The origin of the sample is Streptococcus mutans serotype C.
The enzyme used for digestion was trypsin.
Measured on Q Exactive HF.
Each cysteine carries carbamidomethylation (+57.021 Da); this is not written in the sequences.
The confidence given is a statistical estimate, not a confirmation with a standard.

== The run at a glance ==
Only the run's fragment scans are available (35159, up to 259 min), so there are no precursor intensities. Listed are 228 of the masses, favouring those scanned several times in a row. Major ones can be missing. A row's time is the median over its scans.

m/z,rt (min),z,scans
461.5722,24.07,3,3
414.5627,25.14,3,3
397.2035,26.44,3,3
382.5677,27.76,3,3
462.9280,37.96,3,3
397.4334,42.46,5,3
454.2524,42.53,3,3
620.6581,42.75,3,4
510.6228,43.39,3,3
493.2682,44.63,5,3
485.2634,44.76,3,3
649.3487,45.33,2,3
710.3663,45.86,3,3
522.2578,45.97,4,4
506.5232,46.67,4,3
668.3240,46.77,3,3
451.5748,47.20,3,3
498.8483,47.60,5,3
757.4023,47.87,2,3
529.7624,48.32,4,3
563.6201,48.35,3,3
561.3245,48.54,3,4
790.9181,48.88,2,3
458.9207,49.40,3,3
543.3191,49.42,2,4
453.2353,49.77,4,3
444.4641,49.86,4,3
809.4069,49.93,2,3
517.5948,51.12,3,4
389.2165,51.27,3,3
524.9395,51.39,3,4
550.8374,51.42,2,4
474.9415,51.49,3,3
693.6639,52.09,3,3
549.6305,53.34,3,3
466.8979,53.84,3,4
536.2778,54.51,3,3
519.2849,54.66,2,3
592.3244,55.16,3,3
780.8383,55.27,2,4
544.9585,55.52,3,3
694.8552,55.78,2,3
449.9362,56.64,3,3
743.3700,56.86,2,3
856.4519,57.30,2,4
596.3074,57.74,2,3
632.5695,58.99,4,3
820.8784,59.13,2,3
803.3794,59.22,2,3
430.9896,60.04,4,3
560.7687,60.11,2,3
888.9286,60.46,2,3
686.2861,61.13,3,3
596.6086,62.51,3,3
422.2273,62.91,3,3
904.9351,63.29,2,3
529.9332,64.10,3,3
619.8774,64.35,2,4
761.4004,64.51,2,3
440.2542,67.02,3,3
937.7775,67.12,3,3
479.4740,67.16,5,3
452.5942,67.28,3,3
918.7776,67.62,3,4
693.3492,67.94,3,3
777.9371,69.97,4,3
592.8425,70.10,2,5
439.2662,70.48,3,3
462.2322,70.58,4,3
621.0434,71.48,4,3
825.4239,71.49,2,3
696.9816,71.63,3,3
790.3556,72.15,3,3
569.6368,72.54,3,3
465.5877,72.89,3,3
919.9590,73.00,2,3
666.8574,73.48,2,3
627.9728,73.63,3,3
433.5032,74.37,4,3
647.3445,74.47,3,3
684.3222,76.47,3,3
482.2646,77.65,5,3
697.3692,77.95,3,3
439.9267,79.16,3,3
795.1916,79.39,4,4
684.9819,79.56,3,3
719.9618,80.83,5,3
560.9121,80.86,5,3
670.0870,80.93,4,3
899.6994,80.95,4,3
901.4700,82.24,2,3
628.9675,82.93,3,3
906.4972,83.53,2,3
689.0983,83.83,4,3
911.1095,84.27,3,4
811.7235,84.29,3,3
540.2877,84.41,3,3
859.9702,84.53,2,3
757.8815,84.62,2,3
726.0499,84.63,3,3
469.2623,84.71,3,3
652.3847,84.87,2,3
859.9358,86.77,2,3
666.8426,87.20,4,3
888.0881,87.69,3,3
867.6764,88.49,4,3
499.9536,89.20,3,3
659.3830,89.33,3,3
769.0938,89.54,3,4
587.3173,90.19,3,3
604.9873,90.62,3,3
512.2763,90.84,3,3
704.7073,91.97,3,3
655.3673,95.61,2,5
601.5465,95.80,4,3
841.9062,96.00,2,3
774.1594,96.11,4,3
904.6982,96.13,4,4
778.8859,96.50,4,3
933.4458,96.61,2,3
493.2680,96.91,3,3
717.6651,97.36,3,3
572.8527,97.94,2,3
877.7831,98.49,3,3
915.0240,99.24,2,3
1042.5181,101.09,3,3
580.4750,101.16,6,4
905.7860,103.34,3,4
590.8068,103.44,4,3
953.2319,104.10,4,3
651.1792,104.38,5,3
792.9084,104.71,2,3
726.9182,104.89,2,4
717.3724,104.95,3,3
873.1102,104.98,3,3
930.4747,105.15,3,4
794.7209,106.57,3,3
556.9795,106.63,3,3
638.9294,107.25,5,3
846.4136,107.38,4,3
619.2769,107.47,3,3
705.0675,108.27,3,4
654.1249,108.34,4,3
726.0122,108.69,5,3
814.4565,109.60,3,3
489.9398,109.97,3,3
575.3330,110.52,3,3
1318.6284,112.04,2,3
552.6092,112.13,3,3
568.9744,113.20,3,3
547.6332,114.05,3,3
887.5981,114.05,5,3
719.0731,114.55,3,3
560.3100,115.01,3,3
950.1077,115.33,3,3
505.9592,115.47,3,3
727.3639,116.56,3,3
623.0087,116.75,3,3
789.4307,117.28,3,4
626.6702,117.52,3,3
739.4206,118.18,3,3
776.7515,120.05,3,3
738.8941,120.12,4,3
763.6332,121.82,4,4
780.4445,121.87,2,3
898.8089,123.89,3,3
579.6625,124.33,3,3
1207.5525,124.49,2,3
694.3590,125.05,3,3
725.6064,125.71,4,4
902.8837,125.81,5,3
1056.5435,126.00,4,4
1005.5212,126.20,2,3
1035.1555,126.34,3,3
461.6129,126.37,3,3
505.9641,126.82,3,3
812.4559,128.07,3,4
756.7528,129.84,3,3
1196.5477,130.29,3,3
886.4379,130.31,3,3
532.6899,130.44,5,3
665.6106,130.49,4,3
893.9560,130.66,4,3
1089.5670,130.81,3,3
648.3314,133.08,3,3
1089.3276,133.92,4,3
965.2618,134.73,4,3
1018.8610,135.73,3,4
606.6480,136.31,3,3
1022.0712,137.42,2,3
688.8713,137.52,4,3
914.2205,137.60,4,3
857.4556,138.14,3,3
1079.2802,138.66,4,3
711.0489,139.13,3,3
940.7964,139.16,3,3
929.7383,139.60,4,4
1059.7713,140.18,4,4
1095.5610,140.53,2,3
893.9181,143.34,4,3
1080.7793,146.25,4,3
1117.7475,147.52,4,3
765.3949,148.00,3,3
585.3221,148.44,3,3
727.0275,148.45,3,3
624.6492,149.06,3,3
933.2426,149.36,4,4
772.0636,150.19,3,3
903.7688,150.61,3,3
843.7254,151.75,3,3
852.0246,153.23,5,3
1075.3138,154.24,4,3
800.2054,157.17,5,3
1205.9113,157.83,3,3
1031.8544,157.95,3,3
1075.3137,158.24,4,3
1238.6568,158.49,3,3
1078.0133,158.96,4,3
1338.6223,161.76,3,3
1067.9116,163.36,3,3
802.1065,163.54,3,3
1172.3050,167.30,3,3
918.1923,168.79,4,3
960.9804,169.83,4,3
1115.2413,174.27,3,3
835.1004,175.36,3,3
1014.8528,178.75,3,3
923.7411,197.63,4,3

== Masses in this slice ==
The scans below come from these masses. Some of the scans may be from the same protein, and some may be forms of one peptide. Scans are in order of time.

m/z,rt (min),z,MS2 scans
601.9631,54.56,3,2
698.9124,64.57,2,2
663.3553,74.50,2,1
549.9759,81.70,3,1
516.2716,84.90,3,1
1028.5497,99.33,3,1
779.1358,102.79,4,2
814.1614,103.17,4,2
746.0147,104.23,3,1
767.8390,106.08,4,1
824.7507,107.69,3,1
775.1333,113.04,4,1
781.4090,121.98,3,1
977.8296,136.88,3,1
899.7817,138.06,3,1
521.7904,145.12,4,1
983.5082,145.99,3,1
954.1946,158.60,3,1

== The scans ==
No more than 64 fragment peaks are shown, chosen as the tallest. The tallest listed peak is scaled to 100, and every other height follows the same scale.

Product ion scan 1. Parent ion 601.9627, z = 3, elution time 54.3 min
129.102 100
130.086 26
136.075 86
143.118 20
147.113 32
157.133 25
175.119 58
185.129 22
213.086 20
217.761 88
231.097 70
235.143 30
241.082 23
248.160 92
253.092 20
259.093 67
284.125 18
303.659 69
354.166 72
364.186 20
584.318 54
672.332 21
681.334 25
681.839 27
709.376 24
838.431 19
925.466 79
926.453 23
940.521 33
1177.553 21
Assignment: EELAAIDHSEAGSFVTK
How sure: 0.99
Could also be: -
Fragment assignments: y1-H2O 129.102, y1-NH3 130.086, y1 147.113, int. LA-CO 157.133, int. LA 185.129, a2 231.097, b2-H2O 241.082, y2 248.160, int. DH 253.092, b2 259.093, b3-H2O 354.166, y13-H2O++ 672.332, y13++ 681.334, y13++ iso1 681.839, y7 709.376, y8 838.431, y9 925.466, y11 1177.553

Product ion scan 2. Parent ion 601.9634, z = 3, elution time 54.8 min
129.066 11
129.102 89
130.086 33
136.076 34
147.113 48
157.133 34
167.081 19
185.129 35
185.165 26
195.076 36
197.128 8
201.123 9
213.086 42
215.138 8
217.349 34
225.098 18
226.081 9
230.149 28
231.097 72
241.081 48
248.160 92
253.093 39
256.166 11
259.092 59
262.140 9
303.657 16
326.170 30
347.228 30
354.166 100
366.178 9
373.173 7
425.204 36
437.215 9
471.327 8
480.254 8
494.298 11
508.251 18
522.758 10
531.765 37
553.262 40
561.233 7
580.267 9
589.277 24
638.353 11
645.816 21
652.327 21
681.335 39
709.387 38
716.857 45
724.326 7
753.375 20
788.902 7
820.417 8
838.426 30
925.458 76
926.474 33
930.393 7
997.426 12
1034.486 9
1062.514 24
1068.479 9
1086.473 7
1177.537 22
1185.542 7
The same precursor as scan 1. The peaks in common include that scan's b2, y1, y2, y7, y8, y9, y11 and y13++.
Assignment: EELAAIDHSEAGSFVTK
How sure: 0.99
Could also be: -
Fragment assignments: int. AG 129.066, y1-H2O 129.102, y1-NH3 130.086, y1 147.113, int. LA-CO 157.133, int. LA 185.129, int. VT 201.123, int. HS 225.098, y2-H2O 230.149, a2 231.097, b2-H2O 241.081, y2 248.160, int. DH 253.093, int. LAA 256.166, b2 259.092, y3 347.228, b3-H2O 354.166, int. IDH 366.178, b4-H2O 425.204, int. AIDH 437.215, y4 494.298, y10-H2O++ 522.758, y10++ 531.765, y11-H2O++ 580.267, y11++ 589.277, y6 638.353, y12++ 645.816, y13++ 681.335, y7 709.387, y14++ 716.857, y8-H2O 820.417, y8 838.426, y9 925.458, y10 1062.514, y11 1177.537

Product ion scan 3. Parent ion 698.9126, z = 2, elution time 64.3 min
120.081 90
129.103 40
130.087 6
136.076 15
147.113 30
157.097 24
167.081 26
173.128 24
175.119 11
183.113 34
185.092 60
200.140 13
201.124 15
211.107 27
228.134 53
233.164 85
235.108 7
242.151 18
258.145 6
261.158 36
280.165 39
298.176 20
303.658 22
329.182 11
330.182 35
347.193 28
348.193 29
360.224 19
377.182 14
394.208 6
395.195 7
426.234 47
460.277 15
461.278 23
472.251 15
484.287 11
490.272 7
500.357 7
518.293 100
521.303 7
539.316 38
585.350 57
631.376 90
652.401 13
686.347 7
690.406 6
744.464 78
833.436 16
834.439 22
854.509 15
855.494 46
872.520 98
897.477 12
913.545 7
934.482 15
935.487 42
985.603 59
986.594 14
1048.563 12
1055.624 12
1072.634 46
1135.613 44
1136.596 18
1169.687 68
Assignment: LNPSIQIIGTGGVK
How sure: 0.99
Could also be: -
Fragment assignments: y1-H2O 129.103, y1-NH3 130.087, y1 147.113, int. GV 157.097, int. PS-H2O 167.081, int. SI-CO 173.128, int. SI-H2O 183.113, int. PS 185.092, a2 200.140, int. SI 201.124, b2-NH3 211.107, b2 228.134, int. IQ 242.151, int. PSI-H2O 280.165, int. PSI 298.176, int. SIQ 329.182, y4 360.224, b4-H2O 394.208, b4-NH3 395.195, int. PSIQ 426.234, y6 518.293, int. PSIQI 539.316, y12++ 585.350, y7 631.376, int. PSIQII 652.401, y8 744.464, y9-H2O 854.509, y9-NH3 855.494, y9 872.520, y10 985.603, y11 1072.634, y12 1169.687
Likely interfering peptide: LFSLTSNTAIAEK, charge 2, m/z 697.88; its peaks: b2 261.158, y3 347.193, b3 348.193, y4 460.277, b4 461.278, y8 833.436, y9 934.482, b9 935.487, b10 1048.563

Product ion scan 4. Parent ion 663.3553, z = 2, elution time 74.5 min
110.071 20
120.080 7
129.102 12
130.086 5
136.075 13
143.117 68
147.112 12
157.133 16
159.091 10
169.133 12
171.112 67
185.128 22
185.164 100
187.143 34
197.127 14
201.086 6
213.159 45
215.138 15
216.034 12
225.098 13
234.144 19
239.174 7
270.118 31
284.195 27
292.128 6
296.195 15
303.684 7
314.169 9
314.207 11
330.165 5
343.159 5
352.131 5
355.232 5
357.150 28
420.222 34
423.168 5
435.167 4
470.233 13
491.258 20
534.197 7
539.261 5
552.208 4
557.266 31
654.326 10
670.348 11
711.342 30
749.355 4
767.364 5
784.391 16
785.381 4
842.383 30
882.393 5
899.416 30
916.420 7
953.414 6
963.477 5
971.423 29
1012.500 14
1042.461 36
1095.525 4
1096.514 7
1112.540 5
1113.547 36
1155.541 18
Assignment: VITLDNLSLSHN
How sure: 0.99
Could also be: -
Fragment assignments: imm(H) 110.071, a2 185.164, b2 213.159, y2 270.118, b3-H2O 296.195, b3 314.207, int. TLD 330.165, int. LDN 343.159, y3 357.150, y4 470.233, y5 557.266, y6 670.348, y7-NH3 767.364, y7 784.391, y8-NH3 882.393, y8 899.416, y9 1012.500, y10-NH3 1096.514, y10 1113.547
Likely interfering peptide: AVLAEMGYAWSK, charge 2, m/z 663.33; its peaks: y1 147.112, b2 171.112, y2 234.144, b3 284.195, b4 355.232, y3 420.222, y4 491.258, y6 711.342, y7 842.383, y8 971.423, y9 1042.461, y10 1155.541

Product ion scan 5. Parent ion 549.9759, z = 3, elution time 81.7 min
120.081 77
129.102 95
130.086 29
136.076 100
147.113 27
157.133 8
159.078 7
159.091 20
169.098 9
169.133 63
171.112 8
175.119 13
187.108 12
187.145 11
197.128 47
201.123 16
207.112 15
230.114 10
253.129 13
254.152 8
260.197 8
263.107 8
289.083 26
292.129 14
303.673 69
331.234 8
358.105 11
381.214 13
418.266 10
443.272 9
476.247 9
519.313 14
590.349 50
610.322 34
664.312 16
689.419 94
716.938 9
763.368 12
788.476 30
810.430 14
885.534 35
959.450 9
Assignment: LAYQMGVPVVATSALK
How sure: 0.99
Could also be: -
Fragment assignments: y1-H2O 129.102, y1-NH3 130.086, imm(Y) 136.076, y1 147.113, a2 157.133, int. SA 159.078, int. VP-CO 169.133, int. VA 171.112, int. VP 197.128, y4-NH3++ 201.123, int. GVP 254.152, y2 260.197, int. YQ 292.129, y3 331.234, y4 418.266, y9++ 443.272, b4 476.247, y5 519.313, y6 590.349, b6 664.312, y7 689.419, b7 763.368, y8 788.476, y9 885.534

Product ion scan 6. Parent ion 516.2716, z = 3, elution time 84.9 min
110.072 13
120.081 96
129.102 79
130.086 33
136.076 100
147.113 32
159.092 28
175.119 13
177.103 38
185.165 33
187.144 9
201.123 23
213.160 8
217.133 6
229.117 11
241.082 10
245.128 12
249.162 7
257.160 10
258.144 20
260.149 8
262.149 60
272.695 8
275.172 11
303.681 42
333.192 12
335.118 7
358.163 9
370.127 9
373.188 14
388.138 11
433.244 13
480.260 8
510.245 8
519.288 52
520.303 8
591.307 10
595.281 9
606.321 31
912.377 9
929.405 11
Assignment: LVEEELDLSPFQK
How sure: 0.90
Could also be: -
Fragment assignments: imm(F) 120.081, y1-H2O 129.102, y1-NH3 130.086, y1 147.113, a2 185.165, b2 213.160, y2-H2O 257.160, y2-NH3 258.144, y4++ 260.149, y2 275.172, int. PFQ 373.188, y4 519.288, y5 606.321

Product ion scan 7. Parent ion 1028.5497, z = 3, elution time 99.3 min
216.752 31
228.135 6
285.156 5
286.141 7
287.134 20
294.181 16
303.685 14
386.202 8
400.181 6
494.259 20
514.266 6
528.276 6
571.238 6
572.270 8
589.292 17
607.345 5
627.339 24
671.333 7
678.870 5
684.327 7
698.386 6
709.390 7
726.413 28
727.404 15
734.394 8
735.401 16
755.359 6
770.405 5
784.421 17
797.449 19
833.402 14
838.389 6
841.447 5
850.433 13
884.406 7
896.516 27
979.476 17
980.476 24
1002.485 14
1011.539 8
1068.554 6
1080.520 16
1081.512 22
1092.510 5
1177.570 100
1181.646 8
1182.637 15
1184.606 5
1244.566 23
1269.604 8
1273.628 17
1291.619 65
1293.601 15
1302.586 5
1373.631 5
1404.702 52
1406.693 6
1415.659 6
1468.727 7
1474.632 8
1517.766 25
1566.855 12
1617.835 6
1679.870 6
Assignment: no reliable match

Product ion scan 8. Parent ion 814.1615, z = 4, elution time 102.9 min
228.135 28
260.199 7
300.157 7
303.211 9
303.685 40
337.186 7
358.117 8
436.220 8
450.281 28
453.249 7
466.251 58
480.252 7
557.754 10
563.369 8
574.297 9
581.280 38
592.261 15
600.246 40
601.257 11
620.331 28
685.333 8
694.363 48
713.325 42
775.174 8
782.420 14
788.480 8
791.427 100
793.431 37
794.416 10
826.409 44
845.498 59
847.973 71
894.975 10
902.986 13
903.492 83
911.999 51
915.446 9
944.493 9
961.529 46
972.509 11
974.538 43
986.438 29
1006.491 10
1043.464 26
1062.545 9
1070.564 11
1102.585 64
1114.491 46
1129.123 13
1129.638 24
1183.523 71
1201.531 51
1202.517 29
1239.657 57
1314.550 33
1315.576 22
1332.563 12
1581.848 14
Assignment: DAFEHILCGASMVQIGTALHQEGPQIFKR
How sure: 0.99
Could also be: -
Fragment assignments: int. VQ 228.135, y2 303.211, y3 450.281, b10++ 557.754, y4 563.369, b11-H2O++ 592.261, b5 600.246, y10++ 620.331, a6 685.333, b6 713.325, y14-H2O++ 782.420, y6 788.480, y14++ 791.427, b7 826.409, y7 845.498, y15++ 847.973, y16-H2O++ 902.986, y16-NH3++ 903.492, y16++ 911.999, y17++ 961.529, y8 974.538, b8 986.438, b9 1043.464, y19++ 1070.564, y9 1102.585, b10 1114.491, b11-H2O 1183.523, b11 1201.531, y10 1239.657, b12-H2O 1314.550, b12 1332.563, y14 1581.848

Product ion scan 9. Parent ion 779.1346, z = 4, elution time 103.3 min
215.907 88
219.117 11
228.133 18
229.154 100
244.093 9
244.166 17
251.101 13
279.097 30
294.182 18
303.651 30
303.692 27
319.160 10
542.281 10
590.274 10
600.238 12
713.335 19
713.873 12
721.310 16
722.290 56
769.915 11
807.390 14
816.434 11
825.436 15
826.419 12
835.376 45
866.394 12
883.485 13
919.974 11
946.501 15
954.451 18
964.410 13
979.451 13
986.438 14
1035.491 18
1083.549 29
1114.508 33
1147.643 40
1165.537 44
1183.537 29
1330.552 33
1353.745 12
Compared with scan 8, the neutral mass is about 140.11 Da lighter. The peaks in common include that scan's b5, b6, b7, b8 and b10.
Assignment: DAFEHILCGASM[+15.9949]VQIGTALHQEGPQIFK
How sure: 0.90
Could also be: -
Fragment assignments: y2 294.182, y9++ 542.281, b5 600.238, b6 713.335, y14++ 769.915, y15-NH3++ 825.436, b7 826.419, y16++ 883.485, y8 946.501, b8 986.438, y9 1083.549, b10 1114.508, b11-H2O 1183.537, b12-H2O 1330.552

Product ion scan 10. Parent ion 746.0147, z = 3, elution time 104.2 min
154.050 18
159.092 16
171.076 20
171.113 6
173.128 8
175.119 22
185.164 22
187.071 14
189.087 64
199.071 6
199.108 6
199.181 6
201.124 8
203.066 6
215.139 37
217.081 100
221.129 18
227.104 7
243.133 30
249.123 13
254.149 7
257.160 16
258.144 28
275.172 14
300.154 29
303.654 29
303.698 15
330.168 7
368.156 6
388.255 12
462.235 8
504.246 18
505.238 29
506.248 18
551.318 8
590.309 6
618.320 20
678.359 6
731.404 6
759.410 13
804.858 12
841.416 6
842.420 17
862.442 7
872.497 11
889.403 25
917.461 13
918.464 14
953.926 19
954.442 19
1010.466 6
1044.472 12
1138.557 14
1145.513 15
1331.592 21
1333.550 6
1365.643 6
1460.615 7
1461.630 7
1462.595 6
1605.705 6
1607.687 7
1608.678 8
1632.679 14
Assignment: unidentified

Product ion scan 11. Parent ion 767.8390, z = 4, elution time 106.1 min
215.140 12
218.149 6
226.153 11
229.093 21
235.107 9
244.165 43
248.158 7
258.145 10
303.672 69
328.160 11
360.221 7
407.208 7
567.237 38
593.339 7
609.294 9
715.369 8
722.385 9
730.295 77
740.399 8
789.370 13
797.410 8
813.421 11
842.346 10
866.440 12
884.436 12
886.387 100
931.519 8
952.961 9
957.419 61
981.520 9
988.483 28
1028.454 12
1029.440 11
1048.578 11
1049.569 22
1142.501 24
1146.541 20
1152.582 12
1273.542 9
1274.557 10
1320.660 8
Assignment: VSTHTTIGSFDFDNCLMNAAGVYCMTR
How sure: 0.90
Could also be: -
Fragment assignments: int. TI 215.140, int. SF 235.107, int. IGS 258.145, y3 407.208, y4 567.237, b6-H2O 609.294, b7-H2O 722.385, y5 730.295, b7 740.399, b8 797.410, b9-H2O 866.440, b9 884.436, y7 886.387, y8 957.419, y9 1028.454, y10 1142.501, b11 1146.541, y11 1273.542, y11 iso1 1274.557

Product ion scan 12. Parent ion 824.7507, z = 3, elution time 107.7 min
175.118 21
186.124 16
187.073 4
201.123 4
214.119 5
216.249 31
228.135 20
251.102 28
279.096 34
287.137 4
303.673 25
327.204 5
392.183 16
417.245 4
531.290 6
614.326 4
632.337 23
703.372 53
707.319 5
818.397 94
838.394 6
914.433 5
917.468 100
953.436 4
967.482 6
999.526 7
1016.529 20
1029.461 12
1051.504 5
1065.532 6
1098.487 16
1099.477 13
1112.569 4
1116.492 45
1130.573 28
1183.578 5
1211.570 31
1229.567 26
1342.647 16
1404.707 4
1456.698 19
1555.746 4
Assignment: DYLLSNHADSILNVVDATNLER
How sure: 0.99
Could also be: -
Fragment assignments: y1 175.118, int. NV-CO 186.124, int. AD 187.073, int. LS 201.123, int. NV 214.119, int. LN 228.135, a2 251.102, b2 279.096, y2-NH3 287.137, int. LNV 327.204, b3 392.183, y3 417.245, y4 531.290, y5-H2O 614.326, y5 632.337, y6 703.372, y7 818.397, b8 914.433, y8 917.468, y9-NH3 999.526, y9 1016.529, b9 1029.461, b10-H2O 1098.487, b10-NH3 1099.477, y10-H2O 1112.569, b10 1116.492, y10 1130.573, b11-H2O 1211.570, b11 1229.567, b12 1342.647, b13 1456.698, b14 1555.746

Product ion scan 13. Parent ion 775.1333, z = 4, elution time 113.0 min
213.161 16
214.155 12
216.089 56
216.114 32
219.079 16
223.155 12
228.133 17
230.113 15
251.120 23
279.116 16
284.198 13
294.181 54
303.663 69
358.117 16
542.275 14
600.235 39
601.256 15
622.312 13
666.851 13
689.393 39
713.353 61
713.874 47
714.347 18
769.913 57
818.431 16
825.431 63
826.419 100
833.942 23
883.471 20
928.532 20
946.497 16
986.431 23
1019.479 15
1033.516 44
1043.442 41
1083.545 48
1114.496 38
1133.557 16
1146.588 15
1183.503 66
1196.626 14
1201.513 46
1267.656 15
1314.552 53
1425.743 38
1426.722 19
Relative to scan 9, the neutral mass is about 16.01 Da lighter. Recurring here: that scan's b8, b10, y2, y8, y9, y9++, y14++ and y16++.
Assignment: DAFEHILCGASMVQIGTALHQEGPQIFK
How sure: 0.99
Could also be: -
Fragment assignments: int. SM 219.079, int. VQ 228.133, int. GTA 230.113, y2 294.181, y9++ 542.275, b5 600.235, b11++ 601.256, y6 689.393, y14++ 769.913, y7 818.431, y15-NH3++ 825.431, b7 826.419, y15++ 833.942, y16++ 883.471, y8 946.497, b8 986.431, b9 1043.442, y9 1083.545, b10 1114.496, b11-H2O 1183.503, y10 1196.626, b11 1201.513, y11 1267.656, b12-H2O 1314.552, y13 1425.743

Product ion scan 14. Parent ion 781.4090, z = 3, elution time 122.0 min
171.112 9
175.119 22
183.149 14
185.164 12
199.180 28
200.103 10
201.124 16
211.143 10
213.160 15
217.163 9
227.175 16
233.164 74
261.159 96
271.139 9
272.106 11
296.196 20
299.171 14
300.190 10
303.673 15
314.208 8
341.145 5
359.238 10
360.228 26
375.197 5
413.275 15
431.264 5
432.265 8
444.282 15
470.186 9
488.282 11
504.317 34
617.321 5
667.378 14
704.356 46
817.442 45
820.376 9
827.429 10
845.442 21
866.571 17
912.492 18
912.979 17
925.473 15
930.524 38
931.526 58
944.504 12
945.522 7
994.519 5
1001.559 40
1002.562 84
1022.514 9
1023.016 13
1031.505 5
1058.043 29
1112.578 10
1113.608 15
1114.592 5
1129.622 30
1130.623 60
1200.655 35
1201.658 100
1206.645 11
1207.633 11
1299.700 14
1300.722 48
Assignment: unidentified
Several fragments fit a peptide of similar m/z: FLVAQALLSELAER, charge 2, m/z 780.44; its peaks: y1 175.119, b2 261.159, b3 360.228, y3 375.197, b4 431.264, y4 488.282, y5 617.321, y6 704.356, y7 817.442, y8 930.524, y9 1001.559, y10 1129.622, y11 1200.655

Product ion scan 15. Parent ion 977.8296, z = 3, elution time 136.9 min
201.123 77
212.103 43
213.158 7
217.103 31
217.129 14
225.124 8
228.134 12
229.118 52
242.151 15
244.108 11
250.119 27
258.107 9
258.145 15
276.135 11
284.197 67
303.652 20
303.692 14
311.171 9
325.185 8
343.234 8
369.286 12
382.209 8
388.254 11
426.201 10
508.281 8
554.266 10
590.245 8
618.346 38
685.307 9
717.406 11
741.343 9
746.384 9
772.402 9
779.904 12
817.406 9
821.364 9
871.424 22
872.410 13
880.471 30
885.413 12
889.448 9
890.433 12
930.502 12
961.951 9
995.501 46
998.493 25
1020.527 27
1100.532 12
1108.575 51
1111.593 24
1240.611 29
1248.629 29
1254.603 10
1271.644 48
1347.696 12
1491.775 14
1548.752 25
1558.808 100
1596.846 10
Assignment: LGSINSM[+15.9949]GLPNLGINYYLDYVTELQK
How sure: 0.90
Could also be: -
Fragment assignments: b3 258.145, int. LGI 284.197, int. LPN 325.185, int. GLPN 382.209, y3 388.254, y5 618.346, y6 717.406, b9-H2O 871.424, b9-NH3 872.410, y7 880.471, b9 889.448, y8 995.501, b11 1100.532, y9 1108.575, y10-NH3 1254.603, y10 1271.644, y12 1548.752

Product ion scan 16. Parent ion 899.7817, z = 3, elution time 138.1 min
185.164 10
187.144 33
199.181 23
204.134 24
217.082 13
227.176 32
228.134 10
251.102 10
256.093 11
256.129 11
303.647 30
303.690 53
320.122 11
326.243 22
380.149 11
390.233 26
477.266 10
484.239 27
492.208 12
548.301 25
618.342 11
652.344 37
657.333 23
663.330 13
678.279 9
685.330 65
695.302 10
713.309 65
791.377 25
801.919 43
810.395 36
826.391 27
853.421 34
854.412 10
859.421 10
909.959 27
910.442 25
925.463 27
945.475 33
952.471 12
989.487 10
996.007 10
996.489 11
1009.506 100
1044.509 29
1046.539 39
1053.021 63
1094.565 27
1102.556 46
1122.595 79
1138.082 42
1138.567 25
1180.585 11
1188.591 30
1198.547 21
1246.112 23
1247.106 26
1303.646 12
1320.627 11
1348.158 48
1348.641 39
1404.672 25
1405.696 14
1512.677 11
Assignment: no confident match

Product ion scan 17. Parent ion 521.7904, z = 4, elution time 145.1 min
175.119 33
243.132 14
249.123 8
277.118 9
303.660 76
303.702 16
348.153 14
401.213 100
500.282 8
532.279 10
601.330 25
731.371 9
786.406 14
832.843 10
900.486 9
Assignment: FEAAIAQIIEVLGQTVPER
How sure: 0.99
Could also be: -
Fragment assignments: y1 175.119, int. IE 243.132, a2 249.123, b2 277.118, b3 348.153, y3 401.213, y4 500.282, b5 532.279, y5 601.330, b7 731.371, y7 786.406

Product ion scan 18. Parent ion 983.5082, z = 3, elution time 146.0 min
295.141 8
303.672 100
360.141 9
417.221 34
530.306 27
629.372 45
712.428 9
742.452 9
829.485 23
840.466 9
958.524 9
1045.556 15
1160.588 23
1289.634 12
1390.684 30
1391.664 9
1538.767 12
Assignment: EIKDIIQITEEVFTEDSESIVINQR
How sure: 0.99
Could also be: -
Fragment assignments: int. TEE 360.141, y3 417.221, y4 530.306, y5 629.372, b6 712.428, y6 742.452, y7 829.485, b7 840.466, y8 958.524, y9 1045.556, y10 1160.588, y11 1289.634, y12 1390.684

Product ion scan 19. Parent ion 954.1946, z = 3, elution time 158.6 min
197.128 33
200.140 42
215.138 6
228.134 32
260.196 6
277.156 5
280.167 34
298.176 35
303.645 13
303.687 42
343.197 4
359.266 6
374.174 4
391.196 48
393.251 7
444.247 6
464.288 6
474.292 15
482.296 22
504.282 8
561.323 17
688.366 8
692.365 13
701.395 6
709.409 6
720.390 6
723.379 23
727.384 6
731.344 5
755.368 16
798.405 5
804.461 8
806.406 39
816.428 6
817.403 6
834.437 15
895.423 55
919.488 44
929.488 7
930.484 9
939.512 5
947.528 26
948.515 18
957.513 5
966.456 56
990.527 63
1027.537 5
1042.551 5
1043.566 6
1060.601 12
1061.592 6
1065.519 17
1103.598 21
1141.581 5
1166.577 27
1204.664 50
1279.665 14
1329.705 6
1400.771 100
Assignment: NLYLTTQLIETGIPVTIALNMSDVLK
How sure: 0.99
Could also be: -
Fragment assignments: int. PV 197.128, a2 200.140, int. LT 215.138, b2 228.134, y2 260.196, int. LY 277.156, int. PVT-H2O 280.167, int. PVT 298.176, int. TQL 343.197, y3 359.266, b3-NH3 374.174, b3 391.196, int. LTTQ 444.247, y4 474.292, int. PVTIA 482.296, b4 504.282, y5 561.323, b6-H2O 688.366, y6 692.365, y7 806.406, b7-H2O 816.428, b7-NH3 817.403, b7 834.437, y8 919.488, b8-NH3 930.484, b8 947.528, p-NH3+++ 948.515, y9 990.527, b9-NH3 1043.566, b9 1060.601, y11 1204.664, b12-H2O 1329.705, y13 1400.771

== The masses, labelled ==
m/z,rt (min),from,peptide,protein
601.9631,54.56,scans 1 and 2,EELAAIDHSEAGSFVTK,pyrD
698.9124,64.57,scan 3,LNPSIQIIGTGGVK,pyrD
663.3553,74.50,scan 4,VITLDNLSLSHN,feoB
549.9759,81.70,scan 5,LAYQMGVPVVATSALK,feoB
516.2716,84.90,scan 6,LVEEELDLSPFQK,feoB
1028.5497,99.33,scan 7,unassigned,-
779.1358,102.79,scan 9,DAFEHILCGASM[+15.9949]VQIGTALHQEGPQIFK,pyrD
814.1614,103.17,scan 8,DAFEHILCGASMVQIGTALHQEGPQIFKR,pyrD
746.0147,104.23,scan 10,unassigned,-
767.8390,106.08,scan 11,VSTHTTIGSFDFDNCLMNAAGVYCMTR,pyrD
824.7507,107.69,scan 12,DYLLSNHADSILNVVDATNLER,feoB
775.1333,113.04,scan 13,DAFEHILCGASMVQIGTALHQEGPQIFK,pyrD
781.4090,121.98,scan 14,unassigned,-
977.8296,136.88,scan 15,LGSINSM[+15.9949]GLPNLGINYYLDYVTELQK,pyrD
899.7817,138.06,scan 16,unassigned,-
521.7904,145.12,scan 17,FEAAIAQIIEVLGQTVPER,feoB
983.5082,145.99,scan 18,EIKDIIQITEEVFTEDSESIVINQR,feoB
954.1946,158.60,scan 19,NLYLTTQLIETGIPVTIALNMSDVLK,feoB

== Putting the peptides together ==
- Scans 1, 2, 3, 8, 9, 11, 13 and 15: 6 peptides of Dihydroorotate dehydrogenase (pyrD, Q8DVA1). These scans cover residues 2-45, 65-90, 238-251 and 255-283 of its 311 residues.
- Scans 4, 5, 6, 12, 17, 18 and 19: 7 peptides of Ferrous iron transport protein B (feoB, Q8DVC3). These scans cover residues 72-119, 130-145, 176-194, 209-221, 223-247 and 705-716 of its 716 residues.